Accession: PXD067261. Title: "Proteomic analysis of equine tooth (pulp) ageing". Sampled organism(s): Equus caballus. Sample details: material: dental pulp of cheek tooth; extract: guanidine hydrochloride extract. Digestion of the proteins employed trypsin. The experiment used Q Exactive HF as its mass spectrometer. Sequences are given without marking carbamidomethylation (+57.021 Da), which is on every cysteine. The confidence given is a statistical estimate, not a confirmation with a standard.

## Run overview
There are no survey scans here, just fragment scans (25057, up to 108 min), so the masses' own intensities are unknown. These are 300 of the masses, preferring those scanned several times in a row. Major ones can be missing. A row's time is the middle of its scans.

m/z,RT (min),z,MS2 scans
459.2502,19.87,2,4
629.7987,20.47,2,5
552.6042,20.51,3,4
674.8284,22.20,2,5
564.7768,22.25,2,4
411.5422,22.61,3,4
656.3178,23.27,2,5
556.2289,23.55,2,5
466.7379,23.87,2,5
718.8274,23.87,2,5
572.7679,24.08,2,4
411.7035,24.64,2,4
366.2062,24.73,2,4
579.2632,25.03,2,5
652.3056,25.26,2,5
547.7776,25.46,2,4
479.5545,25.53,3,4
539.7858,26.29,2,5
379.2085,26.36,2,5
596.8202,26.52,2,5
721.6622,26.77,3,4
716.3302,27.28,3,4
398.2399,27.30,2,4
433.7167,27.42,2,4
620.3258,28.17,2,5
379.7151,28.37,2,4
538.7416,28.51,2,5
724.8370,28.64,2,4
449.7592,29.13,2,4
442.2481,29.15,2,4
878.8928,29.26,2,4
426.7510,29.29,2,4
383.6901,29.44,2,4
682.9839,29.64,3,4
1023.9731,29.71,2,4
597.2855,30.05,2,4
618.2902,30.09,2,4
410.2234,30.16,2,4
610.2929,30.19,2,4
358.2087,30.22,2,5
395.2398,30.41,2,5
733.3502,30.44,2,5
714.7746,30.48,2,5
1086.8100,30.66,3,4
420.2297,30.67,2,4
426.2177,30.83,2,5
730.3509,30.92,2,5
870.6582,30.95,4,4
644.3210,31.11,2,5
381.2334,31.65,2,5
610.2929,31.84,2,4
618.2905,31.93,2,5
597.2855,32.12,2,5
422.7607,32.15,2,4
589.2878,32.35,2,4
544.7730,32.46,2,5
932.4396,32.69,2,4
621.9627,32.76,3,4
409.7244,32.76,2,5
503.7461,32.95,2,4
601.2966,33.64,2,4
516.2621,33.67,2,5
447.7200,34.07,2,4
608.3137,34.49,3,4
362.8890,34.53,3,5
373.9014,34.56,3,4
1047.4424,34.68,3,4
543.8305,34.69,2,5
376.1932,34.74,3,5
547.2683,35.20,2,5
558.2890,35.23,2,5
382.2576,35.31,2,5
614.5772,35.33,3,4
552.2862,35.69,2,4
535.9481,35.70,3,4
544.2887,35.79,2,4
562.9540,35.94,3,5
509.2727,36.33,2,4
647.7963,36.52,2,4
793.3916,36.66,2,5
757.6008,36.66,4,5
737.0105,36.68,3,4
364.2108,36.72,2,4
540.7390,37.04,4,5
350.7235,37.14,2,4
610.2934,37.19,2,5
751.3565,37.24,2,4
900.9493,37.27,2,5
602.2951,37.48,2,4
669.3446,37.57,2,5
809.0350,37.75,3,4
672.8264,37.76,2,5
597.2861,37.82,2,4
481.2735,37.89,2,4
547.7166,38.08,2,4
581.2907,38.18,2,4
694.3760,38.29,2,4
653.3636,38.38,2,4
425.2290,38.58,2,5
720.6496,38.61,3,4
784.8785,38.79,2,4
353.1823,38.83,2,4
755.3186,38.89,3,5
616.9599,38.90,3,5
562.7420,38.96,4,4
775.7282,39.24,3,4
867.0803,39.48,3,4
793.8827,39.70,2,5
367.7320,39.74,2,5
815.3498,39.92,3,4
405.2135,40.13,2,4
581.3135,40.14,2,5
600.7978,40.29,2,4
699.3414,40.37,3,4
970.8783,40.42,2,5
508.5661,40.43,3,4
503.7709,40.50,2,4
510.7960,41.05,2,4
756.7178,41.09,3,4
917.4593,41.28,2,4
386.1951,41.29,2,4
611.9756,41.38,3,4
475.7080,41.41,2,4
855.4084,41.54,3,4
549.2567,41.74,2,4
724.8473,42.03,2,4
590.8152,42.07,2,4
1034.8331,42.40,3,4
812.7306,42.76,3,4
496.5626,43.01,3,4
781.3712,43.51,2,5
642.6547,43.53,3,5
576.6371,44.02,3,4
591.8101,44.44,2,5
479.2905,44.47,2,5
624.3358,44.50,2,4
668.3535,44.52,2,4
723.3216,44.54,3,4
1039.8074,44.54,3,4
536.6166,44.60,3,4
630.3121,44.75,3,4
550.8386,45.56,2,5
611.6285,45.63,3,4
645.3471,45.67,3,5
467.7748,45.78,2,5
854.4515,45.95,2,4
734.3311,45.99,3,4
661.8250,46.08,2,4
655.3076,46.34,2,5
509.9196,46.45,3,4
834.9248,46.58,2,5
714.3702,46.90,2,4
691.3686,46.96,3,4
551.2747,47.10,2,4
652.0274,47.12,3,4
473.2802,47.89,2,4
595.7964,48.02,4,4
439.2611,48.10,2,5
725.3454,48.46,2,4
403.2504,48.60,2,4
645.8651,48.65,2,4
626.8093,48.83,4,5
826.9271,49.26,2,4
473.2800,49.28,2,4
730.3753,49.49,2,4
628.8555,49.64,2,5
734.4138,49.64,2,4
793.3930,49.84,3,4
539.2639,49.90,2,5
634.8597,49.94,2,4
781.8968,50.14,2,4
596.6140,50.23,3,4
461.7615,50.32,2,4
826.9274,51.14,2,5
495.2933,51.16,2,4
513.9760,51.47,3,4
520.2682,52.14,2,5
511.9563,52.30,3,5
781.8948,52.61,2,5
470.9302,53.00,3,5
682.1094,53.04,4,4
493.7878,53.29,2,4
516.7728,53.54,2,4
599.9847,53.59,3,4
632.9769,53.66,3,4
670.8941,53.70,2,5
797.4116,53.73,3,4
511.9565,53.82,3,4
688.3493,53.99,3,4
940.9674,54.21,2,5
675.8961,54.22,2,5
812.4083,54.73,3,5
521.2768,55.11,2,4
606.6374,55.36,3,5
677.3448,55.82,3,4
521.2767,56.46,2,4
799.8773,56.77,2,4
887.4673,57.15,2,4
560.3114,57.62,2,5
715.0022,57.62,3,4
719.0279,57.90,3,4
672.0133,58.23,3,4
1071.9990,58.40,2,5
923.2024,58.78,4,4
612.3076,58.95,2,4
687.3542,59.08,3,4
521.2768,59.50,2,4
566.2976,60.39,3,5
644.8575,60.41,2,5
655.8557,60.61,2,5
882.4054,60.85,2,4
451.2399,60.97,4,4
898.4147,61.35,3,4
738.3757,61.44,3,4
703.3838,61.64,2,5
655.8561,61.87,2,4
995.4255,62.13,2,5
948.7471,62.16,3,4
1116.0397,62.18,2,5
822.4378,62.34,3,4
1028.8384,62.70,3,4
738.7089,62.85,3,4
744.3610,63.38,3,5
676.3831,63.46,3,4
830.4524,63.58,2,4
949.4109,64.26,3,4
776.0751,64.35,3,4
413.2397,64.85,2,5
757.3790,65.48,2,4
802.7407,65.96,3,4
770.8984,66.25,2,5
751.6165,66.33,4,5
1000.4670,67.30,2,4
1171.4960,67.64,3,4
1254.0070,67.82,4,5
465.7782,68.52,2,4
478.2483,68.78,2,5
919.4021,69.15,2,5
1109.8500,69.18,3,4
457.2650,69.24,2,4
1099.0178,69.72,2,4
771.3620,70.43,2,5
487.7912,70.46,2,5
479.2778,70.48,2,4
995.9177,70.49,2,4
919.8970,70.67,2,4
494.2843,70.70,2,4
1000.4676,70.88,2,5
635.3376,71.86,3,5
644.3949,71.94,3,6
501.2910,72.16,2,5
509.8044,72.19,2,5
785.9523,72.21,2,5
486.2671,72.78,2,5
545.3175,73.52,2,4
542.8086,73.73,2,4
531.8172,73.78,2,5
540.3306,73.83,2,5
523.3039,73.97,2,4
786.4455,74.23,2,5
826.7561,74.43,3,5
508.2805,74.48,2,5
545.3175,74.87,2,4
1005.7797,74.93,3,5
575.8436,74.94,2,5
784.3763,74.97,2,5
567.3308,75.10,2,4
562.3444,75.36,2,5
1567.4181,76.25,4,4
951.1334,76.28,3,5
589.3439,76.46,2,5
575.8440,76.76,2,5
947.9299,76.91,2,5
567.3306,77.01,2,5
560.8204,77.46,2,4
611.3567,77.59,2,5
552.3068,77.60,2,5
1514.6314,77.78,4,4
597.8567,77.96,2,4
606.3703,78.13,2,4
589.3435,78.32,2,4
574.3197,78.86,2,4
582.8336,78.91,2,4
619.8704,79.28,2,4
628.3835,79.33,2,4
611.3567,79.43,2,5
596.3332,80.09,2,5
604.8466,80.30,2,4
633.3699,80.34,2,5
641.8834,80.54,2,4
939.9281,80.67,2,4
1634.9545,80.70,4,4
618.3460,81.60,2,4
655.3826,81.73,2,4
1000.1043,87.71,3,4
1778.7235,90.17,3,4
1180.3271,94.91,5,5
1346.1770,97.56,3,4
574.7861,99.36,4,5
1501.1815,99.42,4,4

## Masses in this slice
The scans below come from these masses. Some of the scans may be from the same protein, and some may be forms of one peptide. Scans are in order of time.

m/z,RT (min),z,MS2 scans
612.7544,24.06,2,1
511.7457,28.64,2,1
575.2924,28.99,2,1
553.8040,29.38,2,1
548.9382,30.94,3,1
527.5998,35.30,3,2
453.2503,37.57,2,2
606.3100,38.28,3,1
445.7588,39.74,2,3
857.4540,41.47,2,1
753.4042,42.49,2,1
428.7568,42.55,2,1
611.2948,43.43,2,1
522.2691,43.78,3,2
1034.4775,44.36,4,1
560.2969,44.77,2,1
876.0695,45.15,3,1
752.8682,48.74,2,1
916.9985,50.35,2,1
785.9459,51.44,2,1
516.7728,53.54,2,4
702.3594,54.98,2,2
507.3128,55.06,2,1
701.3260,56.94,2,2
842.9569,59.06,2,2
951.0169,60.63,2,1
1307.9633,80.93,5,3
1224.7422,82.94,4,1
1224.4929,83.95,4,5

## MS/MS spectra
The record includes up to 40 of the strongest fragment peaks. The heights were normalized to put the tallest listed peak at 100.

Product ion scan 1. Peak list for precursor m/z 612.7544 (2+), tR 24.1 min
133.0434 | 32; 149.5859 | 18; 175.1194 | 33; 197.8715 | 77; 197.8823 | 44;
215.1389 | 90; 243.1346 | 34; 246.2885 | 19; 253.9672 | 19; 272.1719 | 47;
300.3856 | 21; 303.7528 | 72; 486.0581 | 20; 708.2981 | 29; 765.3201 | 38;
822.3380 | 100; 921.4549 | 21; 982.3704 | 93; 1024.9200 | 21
Peptide call: LECGGSAMEDR (confidence 99%)
Protein: Retinaldehyde dehydrogenase 3 (ALDH1A3, A0A9L0SS01)
Peaks accounted for:
y1 175.1194
y6 708.2981
y7 765.3201
y8 822.3380
y9 982.3704
b2 243.1346
a2 215.1389
imm. C(cam) 133.0434

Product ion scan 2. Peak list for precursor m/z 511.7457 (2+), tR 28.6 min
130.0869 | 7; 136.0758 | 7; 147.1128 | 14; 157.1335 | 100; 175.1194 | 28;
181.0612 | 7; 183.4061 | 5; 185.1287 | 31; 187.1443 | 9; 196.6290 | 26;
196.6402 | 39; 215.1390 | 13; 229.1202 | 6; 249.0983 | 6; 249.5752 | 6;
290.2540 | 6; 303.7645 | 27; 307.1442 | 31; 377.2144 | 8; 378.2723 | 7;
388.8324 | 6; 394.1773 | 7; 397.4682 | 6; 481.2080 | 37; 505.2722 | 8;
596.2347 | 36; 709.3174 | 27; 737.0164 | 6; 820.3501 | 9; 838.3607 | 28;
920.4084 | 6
Peptide call: ALELDSSCK (confidence 99%)
Protein: Stress-induced-phosphoprotein 1 (STIP1, F7E1X2)
Peaks accounted for:
y1 147.1128
y2 307.1442
y3 394.1773
y4 481.2080
y5 596.2347
y6 709.3174
y7 838.3607
b2 185.1287
y1-17 130.0869
y7-18 820.3501
a2 157.1335
int LD 229.1202

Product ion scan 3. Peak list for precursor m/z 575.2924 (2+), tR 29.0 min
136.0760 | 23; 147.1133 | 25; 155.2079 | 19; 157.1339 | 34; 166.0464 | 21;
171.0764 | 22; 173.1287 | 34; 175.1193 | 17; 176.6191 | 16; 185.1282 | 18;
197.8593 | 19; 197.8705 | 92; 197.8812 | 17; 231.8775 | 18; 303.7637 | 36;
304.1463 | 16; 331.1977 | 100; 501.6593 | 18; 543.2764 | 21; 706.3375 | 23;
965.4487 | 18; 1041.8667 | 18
Peptide call: LASTAYPDPSK (confidence 99%)
Protein: Tyrosine--tRNA ligase (YARS1, F6S9J8)
Peaks accounted for:
y1 147.1133
y3 331.1977
y5 543.2764
y6 706.3375
y9 965.4487
b2 185.1282
a2 157.1339
imm. Y 136.0760

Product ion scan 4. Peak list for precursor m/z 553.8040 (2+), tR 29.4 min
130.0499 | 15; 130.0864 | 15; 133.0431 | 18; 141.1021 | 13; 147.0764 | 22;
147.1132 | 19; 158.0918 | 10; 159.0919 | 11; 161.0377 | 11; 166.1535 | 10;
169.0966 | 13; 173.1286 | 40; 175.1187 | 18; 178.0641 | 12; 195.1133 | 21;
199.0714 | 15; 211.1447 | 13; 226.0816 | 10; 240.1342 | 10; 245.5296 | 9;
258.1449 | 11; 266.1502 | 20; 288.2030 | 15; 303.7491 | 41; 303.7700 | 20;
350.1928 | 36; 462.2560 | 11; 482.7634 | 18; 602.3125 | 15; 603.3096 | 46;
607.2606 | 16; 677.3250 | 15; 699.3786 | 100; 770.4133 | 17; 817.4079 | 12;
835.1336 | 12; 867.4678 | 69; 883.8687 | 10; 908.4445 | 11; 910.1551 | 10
Peptide call: AAPPAPGGAELR (confidence 99%)
Protein: Endonuclease domain containing 1 (ENDOD1, F6RVV9)
Peaks accounted for:
y1 175.1187
y2 288.2030
y7 699.3786
y7^2 350.1928
y8 770.4133
y9 867.4678
y10^2 482.7634
b3 240.1342
y1-17 158.0918
int APP 266.1502

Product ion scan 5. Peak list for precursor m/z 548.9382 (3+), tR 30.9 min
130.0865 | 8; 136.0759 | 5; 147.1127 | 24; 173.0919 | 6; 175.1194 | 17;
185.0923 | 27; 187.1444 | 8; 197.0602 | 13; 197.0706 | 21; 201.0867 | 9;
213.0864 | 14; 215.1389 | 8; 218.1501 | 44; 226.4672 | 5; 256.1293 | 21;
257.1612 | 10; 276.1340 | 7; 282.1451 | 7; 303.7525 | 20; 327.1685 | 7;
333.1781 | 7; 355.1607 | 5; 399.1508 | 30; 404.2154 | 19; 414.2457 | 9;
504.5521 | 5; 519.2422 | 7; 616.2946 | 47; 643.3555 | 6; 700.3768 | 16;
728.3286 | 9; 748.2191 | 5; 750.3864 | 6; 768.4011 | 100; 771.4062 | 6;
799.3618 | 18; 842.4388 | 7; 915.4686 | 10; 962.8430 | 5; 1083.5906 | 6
Peptide call: GTVRPAADFNPDADAK (confidence 99%)
Protein: Annexin (ANXA6, F6W787)
Peaks accounted for:
y1 147.1127
y2 218.1501
y3 333.1781
y4 404.2154
y5 519.2422
y6 616.2946
b4 414.2457
b8 768.4011
b9 915.4686
y1-17 130.0865
b8-18 750.3864
int PD-28 185.0923
int PD 213.0864
int PAAD 355.1607
int PDAD 399.1508

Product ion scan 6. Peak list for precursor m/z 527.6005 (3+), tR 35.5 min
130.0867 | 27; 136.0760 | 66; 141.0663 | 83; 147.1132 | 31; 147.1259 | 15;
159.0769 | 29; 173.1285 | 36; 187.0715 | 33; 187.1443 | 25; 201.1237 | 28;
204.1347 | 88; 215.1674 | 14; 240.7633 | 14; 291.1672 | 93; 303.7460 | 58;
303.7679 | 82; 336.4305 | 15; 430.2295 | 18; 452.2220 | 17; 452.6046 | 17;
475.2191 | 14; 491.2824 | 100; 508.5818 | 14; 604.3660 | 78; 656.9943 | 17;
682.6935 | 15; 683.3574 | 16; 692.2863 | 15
Peptide call: ADVDM[Oxidation]KDSVISLSGK (confidence 90%)
Protein: Superoxide dismutase [Cu-Zn] (SOD1, P00443)
Peaks accounted for:
y1 147.1132
y2 204.1347
y3 291.1672
y5 491.2824
y6 604.3660
b2 187.0715
y1-17 130.0867
a2 159.0769
int IS-28 173.1285
int IS 201.1237
int KDSV 430.2295

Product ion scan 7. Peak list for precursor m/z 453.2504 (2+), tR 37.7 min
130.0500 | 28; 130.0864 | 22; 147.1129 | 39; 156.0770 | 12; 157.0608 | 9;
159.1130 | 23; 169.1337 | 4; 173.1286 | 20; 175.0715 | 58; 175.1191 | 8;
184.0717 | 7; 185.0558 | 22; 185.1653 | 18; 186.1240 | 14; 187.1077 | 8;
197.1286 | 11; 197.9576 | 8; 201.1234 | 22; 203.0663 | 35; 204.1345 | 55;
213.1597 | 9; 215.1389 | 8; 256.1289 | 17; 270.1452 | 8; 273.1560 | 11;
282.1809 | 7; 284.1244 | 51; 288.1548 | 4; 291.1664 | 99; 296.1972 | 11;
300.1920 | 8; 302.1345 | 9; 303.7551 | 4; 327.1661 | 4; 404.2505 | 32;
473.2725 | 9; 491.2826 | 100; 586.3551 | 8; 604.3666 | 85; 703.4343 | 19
Against scan 6, this peptide measures about 675.29 Da lighter. Shared peaks include scan 6's y1, y2, y3, y5 and y6.
Peptide call: DSVISLSGK (confidence 99%)
Protein: Superoxide dismutase [Cu-Zn] (SOD1, P00443)
Peaks accounted for:
y1 147.1129
y2 204.1345
y3 291.1664
y4 404.2505
y5 491.2826
y6 604.3666
y7 703.4343
b2 203.0663
b3 302.1345
y1-17 130.0864
y2-18 186.1240
y2-17 187.1077
y3-18 273.1560
y5-18 473.2725
y6-18 586.3551
b2-18 185.0558
b3-18 284.1244
a2 175.0715
int IS-28 173.1286
int VI-28 185.1653
int IS 201.1234
int VI 213.1597
int SLS-18 270.1452
int SVI-18 282.1809
int SLS 288.1548
int SVI 300.1920

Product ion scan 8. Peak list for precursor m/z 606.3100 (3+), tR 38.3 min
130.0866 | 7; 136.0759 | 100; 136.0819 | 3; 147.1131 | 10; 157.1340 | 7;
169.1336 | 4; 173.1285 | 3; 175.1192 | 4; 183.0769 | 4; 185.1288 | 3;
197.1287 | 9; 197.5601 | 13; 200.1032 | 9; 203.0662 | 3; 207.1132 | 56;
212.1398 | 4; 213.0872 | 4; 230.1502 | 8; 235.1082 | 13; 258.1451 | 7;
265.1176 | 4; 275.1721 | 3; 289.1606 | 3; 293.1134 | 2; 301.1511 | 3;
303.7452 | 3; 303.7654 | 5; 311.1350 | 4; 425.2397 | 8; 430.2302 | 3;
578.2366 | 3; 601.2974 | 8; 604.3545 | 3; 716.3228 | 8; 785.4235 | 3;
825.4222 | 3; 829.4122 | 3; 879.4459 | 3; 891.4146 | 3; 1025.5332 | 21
Peptide call: AYEAQTKPVLDYYQK (confidence 99%)
Protein: a variant or close relative of GTP:AMP phosphotransferase AK3, mitochondrial (AK3, A0A5F5PGT1)
Peaks accounted for:
y1 147.1131
y2 275.1721
y4 601.2974
y4^2 301.1511
y5 716.3228
y6 829.4122
y8 1025.5332
b2 235.1082
y1-17 130.0866
y2-17 258.1451
a2 207.1132
int PV-28 169.1336
int PV 197.1287
int AQ 200.1032
int TK-18 212.1398
int TK 230.1502
int YE-28 265.1176
int YE 293.1134
int PVLD 425.2397
imm. Y 136.0759

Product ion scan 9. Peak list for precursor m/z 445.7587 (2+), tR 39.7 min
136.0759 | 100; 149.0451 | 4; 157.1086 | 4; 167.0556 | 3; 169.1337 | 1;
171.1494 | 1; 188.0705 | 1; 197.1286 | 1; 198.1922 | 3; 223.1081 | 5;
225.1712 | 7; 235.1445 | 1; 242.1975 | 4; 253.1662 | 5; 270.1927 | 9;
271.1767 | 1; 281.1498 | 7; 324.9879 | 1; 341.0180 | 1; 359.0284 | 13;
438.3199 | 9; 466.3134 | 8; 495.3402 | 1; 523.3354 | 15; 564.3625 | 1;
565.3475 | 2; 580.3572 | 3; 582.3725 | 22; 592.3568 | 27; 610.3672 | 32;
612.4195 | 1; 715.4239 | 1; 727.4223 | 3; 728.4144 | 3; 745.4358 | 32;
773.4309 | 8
Peptide call: RLPVGSYV (confidence 99%)
Protein: Mimecan (OGN, F6PVJ6)
Peaks accounted for:
y2 281.1498
b2 270.1927
b4 466.3134
b5 523.3354
b6 610.3672
b7 773.4309
b2-17 253.1662
b6-18 592.3568
a2 242.1975
a4 438.3199
a5 495.3402
a6 582.3725
a7 745.4358
int PV-28 169.1337
int PV 197.1286
imm. Y 136.0759

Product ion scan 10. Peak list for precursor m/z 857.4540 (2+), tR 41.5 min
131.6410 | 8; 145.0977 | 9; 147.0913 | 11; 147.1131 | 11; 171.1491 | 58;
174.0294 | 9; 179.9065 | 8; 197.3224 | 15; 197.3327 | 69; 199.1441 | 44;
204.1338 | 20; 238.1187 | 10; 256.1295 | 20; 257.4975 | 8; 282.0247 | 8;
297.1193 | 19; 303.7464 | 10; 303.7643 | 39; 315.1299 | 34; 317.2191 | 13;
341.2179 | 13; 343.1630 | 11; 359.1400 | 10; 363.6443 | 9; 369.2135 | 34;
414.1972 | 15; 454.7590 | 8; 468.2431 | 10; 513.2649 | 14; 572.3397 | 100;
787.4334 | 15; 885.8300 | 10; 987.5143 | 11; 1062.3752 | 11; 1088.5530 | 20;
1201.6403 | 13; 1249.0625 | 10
Peptide call: VVENALTEASQPSAIGK (confidence 99%)
Protein: Dentin sialophosphoprotein (DSPP, F7BYK3)
Peaks accounted for:
y1 147.1131
y2 204.1338
y3 317.2191
y6 572.3397
y8 787.4334
y10 987.5143
y11 1088.5530
y12 1201.6403
b2 199.1441
b5 513.2649
a2 171.1491
int PSA-18 238.1187
int PSA 256.1295
int ENA-18 297.1193
int ENA 315.1299
int VEN 343.1630
int PSAI 369.2135
int VENA 414.1972

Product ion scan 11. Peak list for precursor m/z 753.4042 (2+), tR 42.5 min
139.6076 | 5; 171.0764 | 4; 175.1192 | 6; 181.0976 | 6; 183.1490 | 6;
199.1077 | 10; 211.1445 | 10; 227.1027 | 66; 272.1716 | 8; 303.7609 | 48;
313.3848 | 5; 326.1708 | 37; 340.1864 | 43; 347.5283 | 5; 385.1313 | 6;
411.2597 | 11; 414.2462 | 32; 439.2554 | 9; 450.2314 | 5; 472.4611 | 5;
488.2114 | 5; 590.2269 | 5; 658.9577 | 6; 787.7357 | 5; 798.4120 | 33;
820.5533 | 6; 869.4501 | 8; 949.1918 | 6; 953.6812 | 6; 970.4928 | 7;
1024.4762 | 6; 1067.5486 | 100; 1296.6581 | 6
Peptide call: IPEVPTAPTADAAPR (confidence 99%)
Protein: Septin 9 (SEPTIN9, A0A3Q2I0C5)
Peaks accounted for:
y1 175.1192
y2 272.1716
y4 414.2462
y8 798.4120
y9 869.4501
y10 970.4928
y11 1067.5486
b2 211.1445
b3 340.1864
b4 439.2554
a2 183.1490
a4 411.2597
int PT-18 181.0976
int PT 199.1077
int PE 227.1027
int PEV 326.1708

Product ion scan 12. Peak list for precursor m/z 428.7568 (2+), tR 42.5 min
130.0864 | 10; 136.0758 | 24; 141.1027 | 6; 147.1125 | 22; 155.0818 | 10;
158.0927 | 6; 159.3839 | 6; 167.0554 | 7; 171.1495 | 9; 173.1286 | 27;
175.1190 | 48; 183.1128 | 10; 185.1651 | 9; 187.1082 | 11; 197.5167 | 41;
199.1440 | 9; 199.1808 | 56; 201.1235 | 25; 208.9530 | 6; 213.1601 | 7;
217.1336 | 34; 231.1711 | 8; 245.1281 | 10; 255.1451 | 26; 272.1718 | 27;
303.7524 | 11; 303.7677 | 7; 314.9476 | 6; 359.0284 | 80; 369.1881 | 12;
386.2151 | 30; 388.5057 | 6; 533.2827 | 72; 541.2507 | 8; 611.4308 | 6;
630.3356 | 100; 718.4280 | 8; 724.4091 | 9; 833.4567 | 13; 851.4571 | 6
Peptide call: LLPFNPR (confidence 99%)
Protein: Endonuclease domain containing 1 (ENDOD1, F6RVV9)
Peaks accounted for:
y1 175.1190
y2 272.1718
y3 386.2151
y4 533.2827
y5 630.3356
y1-17 158.0927
y2-17 255.1451
y3-17 369.1881
a2 199.1808
int PF-28 217.1336
int PF 245.1281

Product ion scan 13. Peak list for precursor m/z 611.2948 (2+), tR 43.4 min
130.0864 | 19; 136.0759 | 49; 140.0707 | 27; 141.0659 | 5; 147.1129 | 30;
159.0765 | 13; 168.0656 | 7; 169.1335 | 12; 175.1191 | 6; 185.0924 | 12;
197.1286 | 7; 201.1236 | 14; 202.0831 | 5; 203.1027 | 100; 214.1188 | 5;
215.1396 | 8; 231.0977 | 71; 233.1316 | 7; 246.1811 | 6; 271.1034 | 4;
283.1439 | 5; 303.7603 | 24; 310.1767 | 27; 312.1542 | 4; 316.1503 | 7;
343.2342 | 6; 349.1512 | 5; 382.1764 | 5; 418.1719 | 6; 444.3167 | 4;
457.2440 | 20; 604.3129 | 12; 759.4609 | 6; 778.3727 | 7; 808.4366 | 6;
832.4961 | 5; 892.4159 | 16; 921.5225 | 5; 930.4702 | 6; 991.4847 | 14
Peptide call: TEVNSSFFYK (confidence 99%)
Protein: Chaperonin containing TCP1 subunit 6A (CCT6A, A0A5F5Q136)
Peaks accounted for:
y1 147.1129
y2 310.1767
y3 457.2440
y4 604.3129
y6 778.3727
y7 892.4159
y8 991.4847
b2 231.0977
y1-17 130.0864
b3-18 312.1542
a2 203.1027
int NS 202.0831
int VN 214.1188
int SFF 382.1764
imm. Y 136.0759

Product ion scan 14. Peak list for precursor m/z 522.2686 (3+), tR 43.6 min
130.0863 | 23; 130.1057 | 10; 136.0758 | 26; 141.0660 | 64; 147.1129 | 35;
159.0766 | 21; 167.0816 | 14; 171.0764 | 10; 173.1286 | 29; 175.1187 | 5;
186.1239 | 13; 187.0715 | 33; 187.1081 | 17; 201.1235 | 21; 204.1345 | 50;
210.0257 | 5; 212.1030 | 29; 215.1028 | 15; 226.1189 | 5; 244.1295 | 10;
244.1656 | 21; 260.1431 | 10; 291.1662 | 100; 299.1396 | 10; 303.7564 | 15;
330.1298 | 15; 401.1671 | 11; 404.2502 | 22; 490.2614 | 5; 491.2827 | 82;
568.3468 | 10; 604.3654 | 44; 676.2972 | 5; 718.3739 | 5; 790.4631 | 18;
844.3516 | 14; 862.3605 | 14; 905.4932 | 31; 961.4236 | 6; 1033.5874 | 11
Compared with scan 6, the neutral mass is about 16.00 Da lighter. Recurring here: scan 6's b2, y1, y2, y3, y5 and y6.
Peptide call: ADVDMKDSVISLSGK (confidence 99%)
Protein: Superoxide dismutase [Cu-Zn] (SOD1, P00443)
Peaks accounted for:
y1 147.1129
y2 204.1345
y3 291.1662
y4 404.2502
y5 491.2827
y6 604.3654
y8 790.4631
y9 905.4932
y10 1033.5874
b2 187.0715
b4 401.1671
b8 862.3605
b9 961.4236
y1-17 130.0863
y2-18 186.1239
y2-17 187.1081
b8-18 844.3516
a2 159.0766
int IS-28 173.1286
int IS 201.1235
int DV 215.1028
int KD 244.1295
int MK 260.1431
int DVD 330.1298

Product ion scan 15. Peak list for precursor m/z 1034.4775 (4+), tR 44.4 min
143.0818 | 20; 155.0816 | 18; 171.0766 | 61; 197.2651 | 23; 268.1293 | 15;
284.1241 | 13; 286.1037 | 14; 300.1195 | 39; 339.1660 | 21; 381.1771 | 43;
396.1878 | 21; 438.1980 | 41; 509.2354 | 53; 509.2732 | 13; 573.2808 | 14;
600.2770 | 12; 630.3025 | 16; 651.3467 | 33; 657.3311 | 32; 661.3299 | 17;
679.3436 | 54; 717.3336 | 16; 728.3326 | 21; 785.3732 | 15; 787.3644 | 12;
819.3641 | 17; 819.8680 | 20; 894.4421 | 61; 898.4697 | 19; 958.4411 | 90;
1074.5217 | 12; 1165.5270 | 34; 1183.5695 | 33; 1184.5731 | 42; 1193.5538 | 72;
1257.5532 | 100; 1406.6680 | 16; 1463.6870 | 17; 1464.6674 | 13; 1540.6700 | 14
Peptide call: none found

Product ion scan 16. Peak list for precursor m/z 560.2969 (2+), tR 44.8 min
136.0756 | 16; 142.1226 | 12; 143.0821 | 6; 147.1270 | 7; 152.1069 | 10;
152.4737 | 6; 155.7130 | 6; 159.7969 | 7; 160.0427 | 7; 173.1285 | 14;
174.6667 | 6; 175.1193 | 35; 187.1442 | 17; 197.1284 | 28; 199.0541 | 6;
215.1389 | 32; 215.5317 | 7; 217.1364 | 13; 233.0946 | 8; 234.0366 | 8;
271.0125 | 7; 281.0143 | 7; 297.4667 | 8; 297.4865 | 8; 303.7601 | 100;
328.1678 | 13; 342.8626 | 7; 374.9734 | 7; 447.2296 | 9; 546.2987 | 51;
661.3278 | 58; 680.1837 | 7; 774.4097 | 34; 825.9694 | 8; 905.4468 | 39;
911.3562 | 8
Peptide call: LTMLDVASNR (confidence 99%)
Protein: Protein phosphatase 1 regulatory subunit 7 (ANO7, A0A9L0S2D6)
Peaks accounted for:
y1 175.1193
y4 447.2296
y5 546.2987
y6 661.3278
y7 774.4097
y8 905.4468
b2 215.1389
b2-18 197.1284
b3-18 328.1678
a2 187.1442
int TM 233.0946

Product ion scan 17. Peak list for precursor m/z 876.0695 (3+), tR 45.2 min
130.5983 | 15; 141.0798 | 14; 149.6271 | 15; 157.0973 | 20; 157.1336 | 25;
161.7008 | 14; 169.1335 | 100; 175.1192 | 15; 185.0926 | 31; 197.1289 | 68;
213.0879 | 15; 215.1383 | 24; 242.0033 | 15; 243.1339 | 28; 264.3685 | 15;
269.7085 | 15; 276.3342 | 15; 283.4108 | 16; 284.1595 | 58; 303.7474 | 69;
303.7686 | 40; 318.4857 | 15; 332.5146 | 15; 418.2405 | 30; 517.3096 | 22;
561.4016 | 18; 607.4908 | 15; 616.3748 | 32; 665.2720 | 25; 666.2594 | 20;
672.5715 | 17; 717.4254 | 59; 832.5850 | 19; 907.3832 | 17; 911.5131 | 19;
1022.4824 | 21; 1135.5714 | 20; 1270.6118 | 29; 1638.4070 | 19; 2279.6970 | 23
Peptide call: AIPVSPSAMEEDEDEDGHTVVATAR (confidence 90%)
Protein: Zona occludens protein 1 (TJP1, A0A3Q2HI47)
Peaks accounted for:
y1 175.1192
y4 418.2405
y5 517.3096
y6 616.3748
y7 717.4254
y9 911.5131
y12 1270.6118
a2 157.1336
int PVS 284.1595

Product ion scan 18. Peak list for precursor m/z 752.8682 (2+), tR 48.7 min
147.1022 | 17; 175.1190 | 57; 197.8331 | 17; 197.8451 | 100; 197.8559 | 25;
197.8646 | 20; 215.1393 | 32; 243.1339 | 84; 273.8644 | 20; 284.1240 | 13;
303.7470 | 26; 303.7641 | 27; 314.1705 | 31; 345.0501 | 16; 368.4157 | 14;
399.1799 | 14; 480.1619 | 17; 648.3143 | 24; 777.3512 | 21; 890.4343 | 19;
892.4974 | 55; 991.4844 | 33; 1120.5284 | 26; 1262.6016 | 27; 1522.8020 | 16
Peptide call: LEAAETLEECALR (confidence 99%)
Protein: Kinesin light chain (KLC4, A0A9L0SUP8)
Peaks accounted for:
y1 175.1190
y5 648.3143
y6 777.3512
y7 890.4343
y8 991.4844
y9 1120.5284
y11 1262.6016
b2 243.1339
b3 314.1705
a2 215.1393

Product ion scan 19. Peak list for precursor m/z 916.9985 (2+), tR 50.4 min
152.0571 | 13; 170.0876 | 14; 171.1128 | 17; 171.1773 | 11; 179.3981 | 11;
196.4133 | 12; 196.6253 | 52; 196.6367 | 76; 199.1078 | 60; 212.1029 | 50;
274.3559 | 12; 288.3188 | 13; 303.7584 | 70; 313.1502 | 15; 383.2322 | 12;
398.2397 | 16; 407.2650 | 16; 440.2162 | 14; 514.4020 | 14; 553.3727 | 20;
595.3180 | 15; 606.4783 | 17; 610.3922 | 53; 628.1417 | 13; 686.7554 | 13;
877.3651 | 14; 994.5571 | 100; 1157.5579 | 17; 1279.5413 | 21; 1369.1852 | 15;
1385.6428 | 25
Peptide call: not identified

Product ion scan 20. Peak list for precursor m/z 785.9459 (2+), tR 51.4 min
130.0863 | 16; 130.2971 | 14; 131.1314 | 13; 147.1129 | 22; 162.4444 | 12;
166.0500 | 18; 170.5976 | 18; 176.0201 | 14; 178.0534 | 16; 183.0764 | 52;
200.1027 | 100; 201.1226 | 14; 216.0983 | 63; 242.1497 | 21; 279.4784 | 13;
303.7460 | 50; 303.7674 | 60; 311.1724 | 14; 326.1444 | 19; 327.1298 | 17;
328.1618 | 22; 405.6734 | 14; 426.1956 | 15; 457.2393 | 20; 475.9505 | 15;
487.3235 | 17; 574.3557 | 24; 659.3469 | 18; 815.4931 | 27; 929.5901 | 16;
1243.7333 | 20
Peptide call: AQQSLDLIQSQIVK (confidence 90%)
Protein: Kinectin 1 (KTN1, F6X680)
Peaks accounted for:
y1 147.1129
y4 487.3235
y5 574.3557
y7 815.4931
y11 1243.7333
b2 200.1027
b3 328.1618
y1-17 130.0863
b2-17 183.0764
int QQSL 457.2393

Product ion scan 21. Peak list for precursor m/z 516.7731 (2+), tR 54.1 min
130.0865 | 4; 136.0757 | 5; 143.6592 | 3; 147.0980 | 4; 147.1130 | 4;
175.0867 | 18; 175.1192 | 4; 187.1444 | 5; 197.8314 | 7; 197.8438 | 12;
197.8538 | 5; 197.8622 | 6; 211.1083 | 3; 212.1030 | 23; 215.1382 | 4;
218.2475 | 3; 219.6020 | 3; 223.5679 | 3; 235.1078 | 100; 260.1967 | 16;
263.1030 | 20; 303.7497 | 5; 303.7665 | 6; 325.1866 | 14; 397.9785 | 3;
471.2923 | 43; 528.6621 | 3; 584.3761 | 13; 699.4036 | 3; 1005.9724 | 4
Peptide call: DFADIPNLK (confidence 99%)
Protein: Mimecan (OGN, F6PVJ6)
Peaks accounted for:
y1 147.1130
y2 260.1967
y4 471.2923
y5 584.3761
y6 699.4036
b2 263.1030
y1-17 130.0865
a2 235.1078
int PN 212.1030
int IPN 325.1866

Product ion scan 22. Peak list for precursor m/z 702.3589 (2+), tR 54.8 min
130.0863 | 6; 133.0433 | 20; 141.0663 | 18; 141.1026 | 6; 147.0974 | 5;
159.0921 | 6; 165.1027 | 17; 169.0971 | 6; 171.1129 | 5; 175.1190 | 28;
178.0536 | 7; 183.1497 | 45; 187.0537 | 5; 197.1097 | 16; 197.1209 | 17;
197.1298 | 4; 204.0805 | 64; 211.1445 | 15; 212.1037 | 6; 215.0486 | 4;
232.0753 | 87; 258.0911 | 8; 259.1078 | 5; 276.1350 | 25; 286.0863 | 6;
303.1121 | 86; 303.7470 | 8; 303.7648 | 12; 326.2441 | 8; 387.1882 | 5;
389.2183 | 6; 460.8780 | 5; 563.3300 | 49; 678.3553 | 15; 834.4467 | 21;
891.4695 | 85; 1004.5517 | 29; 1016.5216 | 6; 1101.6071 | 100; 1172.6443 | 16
Peptide call: CAAPLGGVDFQLR (confidence 99%)
Protein: Alpha-1-B glycoprotein (A1BG, F6VJR6)
Peaks accounted for:
y1 175.1190
y4 563.3300
y5 678.3553
y6^2 389.2183
y7 834.4467
y8 891.4695
y9 1004.5517
y10 1101.6071
y11 1172.6443
b2 232.0753
b3 303.1121
a1 133.0433
a2 204.0805
int AP-28 141.1026
int AP 169.0971
int LG 171.1129
int PL-28 183.1497
int PL 211.1445
int FQ 276.1350

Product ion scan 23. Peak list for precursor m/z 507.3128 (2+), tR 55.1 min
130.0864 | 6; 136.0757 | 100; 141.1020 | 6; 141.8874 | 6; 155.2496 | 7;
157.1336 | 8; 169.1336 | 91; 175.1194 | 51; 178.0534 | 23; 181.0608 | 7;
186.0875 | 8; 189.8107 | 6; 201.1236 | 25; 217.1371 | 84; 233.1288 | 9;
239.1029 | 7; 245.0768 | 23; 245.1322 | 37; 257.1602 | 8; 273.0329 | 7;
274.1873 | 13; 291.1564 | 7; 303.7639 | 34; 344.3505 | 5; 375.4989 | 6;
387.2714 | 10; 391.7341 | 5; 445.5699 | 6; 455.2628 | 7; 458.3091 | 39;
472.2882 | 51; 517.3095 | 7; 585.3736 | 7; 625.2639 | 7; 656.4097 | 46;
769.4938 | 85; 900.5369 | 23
Peptide call: IMLALPTVR (confidence 99%)
Protein: Protein phosphatase 1 regulatory subunit 7 (ANO7, A0A9L0S2D6)
Peaks accounted for:
y1 175.1194
y2 274.1873
y4 472.2882
y5 585.3736
y6 656.4097
y7 769.4938
y8 900.5369
b2 245.1322
y2-17 257.1602
y4-17 455.2628
a2 217.1371
int TV 201.1236

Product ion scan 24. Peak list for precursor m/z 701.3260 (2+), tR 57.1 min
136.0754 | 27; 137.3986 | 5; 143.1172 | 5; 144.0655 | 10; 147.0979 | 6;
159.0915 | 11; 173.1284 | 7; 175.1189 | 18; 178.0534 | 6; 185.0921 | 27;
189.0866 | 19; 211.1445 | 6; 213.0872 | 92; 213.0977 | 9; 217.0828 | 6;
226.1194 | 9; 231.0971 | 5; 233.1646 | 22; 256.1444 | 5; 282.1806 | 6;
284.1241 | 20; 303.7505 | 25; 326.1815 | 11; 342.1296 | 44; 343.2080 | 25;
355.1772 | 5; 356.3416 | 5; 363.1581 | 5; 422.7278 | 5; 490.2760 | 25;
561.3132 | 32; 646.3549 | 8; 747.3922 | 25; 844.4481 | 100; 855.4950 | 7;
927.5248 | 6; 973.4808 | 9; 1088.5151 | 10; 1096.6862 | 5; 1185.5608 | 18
Peptide call: DTPDEPWAFPAR (confidence 99%)
Protein: Staphylococcal nuclease domain-containing protein (SND1, F6PZ47)
Peaks accounted for:
y1 175.1189
y3 343.2080
y4 490.2760
y5 561.3132
y6 747.3922
y7 844.4481
y7^2 422.7278
y8 973.4808
y9 1088.5151
y10 1185.5608
b2 217.0828
y3-17 326.1815
a2 189.0866
int PD-28 185.0921
int PD 213.0872
int PDE 342.1296
int PWA 355.1772
imm. W 159.0915

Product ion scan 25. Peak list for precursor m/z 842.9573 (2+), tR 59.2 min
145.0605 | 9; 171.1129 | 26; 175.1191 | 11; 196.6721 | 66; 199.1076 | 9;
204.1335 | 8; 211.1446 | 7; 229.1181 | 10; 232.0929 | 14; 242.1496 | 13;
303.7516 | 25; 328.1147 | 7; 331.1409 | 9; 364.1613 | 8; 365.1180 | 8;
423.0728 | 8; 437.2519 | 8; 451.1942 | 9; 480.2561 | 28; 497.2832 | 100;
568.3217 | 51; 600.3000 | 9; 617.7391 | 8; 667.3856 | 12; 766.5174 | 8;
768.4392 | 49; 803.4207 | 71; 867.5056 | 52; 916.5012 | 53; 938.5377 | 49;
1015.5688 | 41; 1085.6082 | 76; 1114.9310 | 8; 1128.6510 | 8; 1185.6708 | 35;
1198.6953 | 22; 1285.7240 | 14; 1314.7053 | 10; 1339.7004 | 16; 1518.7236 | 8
Peptide call: SGGPTSLFAVTVAPPGAR (confidence 99%)
Protein: Heterogeneous nuclear ribonucleoprotein U (HNRNPU, A0A9L0RMH2)
Peaks accounted for:
y1 175.1191
y5 497.2832
y6 568.3217
y7 667.3856
y8 768.4392
y9 867.5056
y10 938.5377
y11 1085.6082
y12 1198.6953
y13 1285.7240
b2 145.0605
b7 600.3000
y5-17 480.2561
int AV 171.1129
int PT 199.1076

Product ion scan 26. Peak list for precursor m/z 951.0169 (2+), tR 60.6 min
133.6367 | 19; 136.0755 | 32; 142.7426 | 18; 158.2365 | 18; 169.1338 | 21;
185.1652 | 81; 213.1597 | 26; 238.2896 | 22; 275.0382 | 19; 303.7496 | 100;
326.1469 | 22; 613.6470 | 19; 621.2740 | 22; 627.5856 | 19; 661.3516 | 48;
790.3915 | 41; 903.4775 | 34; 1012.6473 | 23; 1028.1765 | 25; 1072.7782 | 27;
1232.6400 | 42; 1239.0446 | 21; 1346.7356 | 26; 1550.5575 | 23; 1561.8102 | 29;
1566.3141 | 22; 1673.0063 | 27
Peptide call: VLQSQLDTLLEGQESIK (confidence 90%)
Protein: Tripartite motif-containing protein 2 (TRIM2, A0A3Q2LI79)
Peaks accounted for:
y6 661.3516
y7 790.3915
y8 903.4775
y11 1232.6400
b2 213.1597
a2 185.1652

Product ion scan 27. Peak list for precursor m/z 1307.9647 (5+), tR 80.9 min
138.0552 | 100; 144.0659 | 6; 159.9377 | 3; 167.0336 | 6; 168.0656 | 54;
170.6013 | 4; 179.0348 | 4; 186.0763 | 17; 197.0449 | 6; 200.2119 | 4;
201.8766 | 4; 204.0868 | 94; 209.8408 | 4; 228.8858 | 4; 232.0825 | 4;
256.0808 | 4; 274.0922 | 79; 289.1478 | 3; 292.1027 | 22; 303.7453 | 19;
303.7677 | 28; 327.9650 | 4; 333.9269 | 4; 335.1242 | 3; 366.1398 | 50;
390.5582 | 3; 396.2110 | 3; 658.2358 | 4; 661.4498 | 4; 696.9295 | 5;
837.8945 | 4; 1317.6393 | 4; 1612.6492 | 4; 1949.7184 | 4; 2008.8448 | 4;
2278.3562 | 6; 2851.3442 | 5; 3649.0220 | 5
Peptide call: no confident match

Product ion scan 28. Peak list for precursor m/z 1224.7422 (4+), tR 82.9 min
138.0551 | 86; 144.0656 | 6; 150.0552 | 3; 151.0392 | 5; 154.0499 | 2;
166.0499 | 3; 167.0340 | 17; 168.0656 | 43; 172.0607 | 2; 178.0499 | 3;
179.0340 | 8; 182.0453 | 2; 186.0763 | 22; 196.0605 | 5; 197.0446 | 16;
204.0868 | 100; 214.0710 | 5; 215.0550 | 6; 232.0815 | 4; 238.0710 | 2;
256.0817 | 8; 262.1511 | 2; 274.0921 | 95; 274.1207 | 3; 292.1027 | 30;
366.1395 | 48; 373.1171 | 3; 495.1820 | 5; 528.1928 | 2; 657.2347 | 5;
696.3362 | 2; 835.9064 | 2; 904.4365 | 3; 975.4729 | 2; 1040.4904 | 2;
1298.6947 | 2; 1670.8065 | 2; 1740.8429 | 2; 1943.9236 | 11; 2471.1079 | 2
Peptide call: LCPDCPLLAPLNDSR carrying about 3155 Da of N-glycan of unsettled composition (confidence 90%)
Protein: Alpha-2-HS-glycoprotein (AHSG, P12763, Bos taurus), a common contaminant
Peaks accounted for:
y2 262.1511
b2 274.1207
b9 1040.4904
HexNAc fragment oxonium 138.0551
HexNAc fragment oxonium 144.0656
HexNAc-2H2O oxonium 168.0656
HexNAc-H2O oxonium 186.0763
HexNAc oxonium 204.0868
NeuAc-H2O oxonium 274.0921
NeuAc oxonium 292.1027
HexHexNAc oxonium 366.1395
Hex2HexNAc oxonium 528.1928
HexHexNAcNeuAc oxonium 657.2347
Y0 1740.8429
Y1 1943.9236
Y4 2471.1079
int CPD 373.1171
int PDCPLL 696.3362

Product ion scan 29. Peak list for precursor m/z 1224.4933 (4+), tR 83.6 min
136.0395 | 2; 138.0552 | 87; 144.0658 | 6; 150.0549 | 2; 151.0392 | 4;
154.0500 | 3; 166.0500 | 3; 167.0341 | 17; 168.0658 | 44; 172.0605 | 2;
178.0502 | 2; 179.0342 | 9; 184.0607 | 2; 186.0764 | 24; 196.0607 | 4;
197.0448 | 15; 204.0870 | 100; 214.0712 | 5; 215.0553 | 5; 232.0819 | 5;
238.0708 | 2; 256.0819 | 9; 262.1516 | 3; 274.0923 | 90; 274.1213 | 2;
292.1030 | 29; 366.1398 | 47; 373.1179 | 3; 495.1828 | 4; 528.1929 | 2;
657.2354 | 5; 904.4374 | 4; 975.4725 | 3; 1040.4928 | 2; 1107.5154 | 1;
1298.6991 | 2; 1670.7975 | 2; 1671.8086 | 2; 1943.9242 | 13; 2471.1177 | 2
Peptide call: LCPDCPLLAPLN[Glycan:HexNAc5Hex6NeuAc4]DSR selected as M+2 (confidence 90%)
Protein: Alpha-2-HS-glycoprotein (AHSG, P12763, Bos taurus), a common contaminant
Peaks accounted for:
y2 262.1516
b2 274.1213
b9 1040.4928
HexNAc fragment oxonium 138.0552
HexNAc fragment oxonium 144.0658
HexNAc-2H2O oxonium 168.0658
HexNAc-H2O oxonium 186.0764
HexNAc oxonium 204.0870
NeuAc-H2O oxonium 274.0923
NeuAc oxonium 292.1030
HexHexNAc oxonium 366.1398
Hex2HexNAc oxonium 528.1929
HexHexNAcNeuAc oxonium 657.2354
Y1 1943.9242
Y4 2471.1177
int CPD 373.1179

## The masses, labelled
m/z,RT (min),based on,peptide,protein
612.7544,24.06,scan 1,LECGGSAMEDR,ALDH1A3
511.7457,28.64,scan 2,ALELDSSCK,STIP1
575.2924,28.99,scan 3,LASTAYPDPSK,YARS1
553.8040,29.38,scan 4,AAPPAPGGAELR,ENDOD1
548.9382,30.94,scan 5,GTVRPAADFNPDADAK,ANXA6
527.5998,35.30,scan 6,ADVDM[Oxidation]KDSVISLSGK,SOD1
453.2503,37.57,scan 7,DSVISLSGK,SOD1
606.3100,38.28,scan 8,AYEAQTKPVLDYYQK,a variant or close relative of AK3
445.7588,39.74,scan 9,RLPVGSYV,OGN
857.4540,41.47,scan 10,VVENALTEASQPSAIGK,DSPP
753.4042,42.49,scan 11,IPEVPTAPTADAAPR,SEPTIN9
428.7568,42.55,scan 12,LLPFNPR,ENDOD1
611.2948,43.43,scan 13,TEVNSSFFYK,CCT6A
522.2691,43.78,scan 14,ADVDMKDSVISLSGK,SOD1
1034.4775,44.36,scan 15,unassigned,-
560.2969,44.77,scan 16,LTMLDVASNR,ANO7
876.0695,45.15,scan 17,AIPVSPSAMEEDEDEDGHTVVATAR,TJP1
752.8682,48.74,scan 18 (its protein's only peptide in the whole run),LEAAETLEECALR,KLC4 (rests on one peptide)
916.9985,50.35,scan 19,unassigned,-
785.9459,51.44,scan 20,AQQSLDLIQSQIVK,KTN1
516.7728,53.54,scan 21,DFADIPNLK,OGN
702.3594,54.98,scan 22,CAAPLGGVDFQLR,A1BG
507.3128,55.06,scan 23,IMLALPTVR,ANO7
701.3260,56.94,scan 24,DTPDEPWAFPAR,SND1
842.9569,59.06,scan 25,SGGPTSLFAVTVAPPGAR,HNRNPU
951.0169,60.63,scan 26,VLQSQLDTLLEGQESIK,TRIM2
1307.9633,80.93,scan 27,unassigned,-
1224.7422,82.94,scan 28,LCPDCPLLAPLNDSR plus an N-glycan near 3155 Da; its composition is open,"AHSG of Bos taurus, a contaminant"
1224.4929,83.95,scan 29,LCPDCPLLAPLN[Glycan:HexNAc5Hex6NeuAc4]DSR selected as M+2,"AHSG of Bos taurus, a contaminant"

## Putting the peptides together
- Scans 4 and 12: 2 peptides of Endonuclease domain containing 1 (ENDOD1, F6RVV9). These scans cover residues 83-94 and 257-263 of its 500 residues.
- Scans 6, 7 and 14: 2 peptides of Superoxide dismutase [Cu-Zn] (SOD1, P00443). These scans cover residues 96-110 of its 154 residues.
- Scans 9 and 21: 2 peptides of Mimecan (OGN, F6PVJ6). These scans cover residues 156-164 and 309-316 of its 316 residues.
- Scans 16 and 23: 2 peptides of Protein phosphatase 1 regulatory subunit 7 (ANO7, A0A9L0S2D6). These scans cover residues 302-311 and 369-377 of its 386 residues.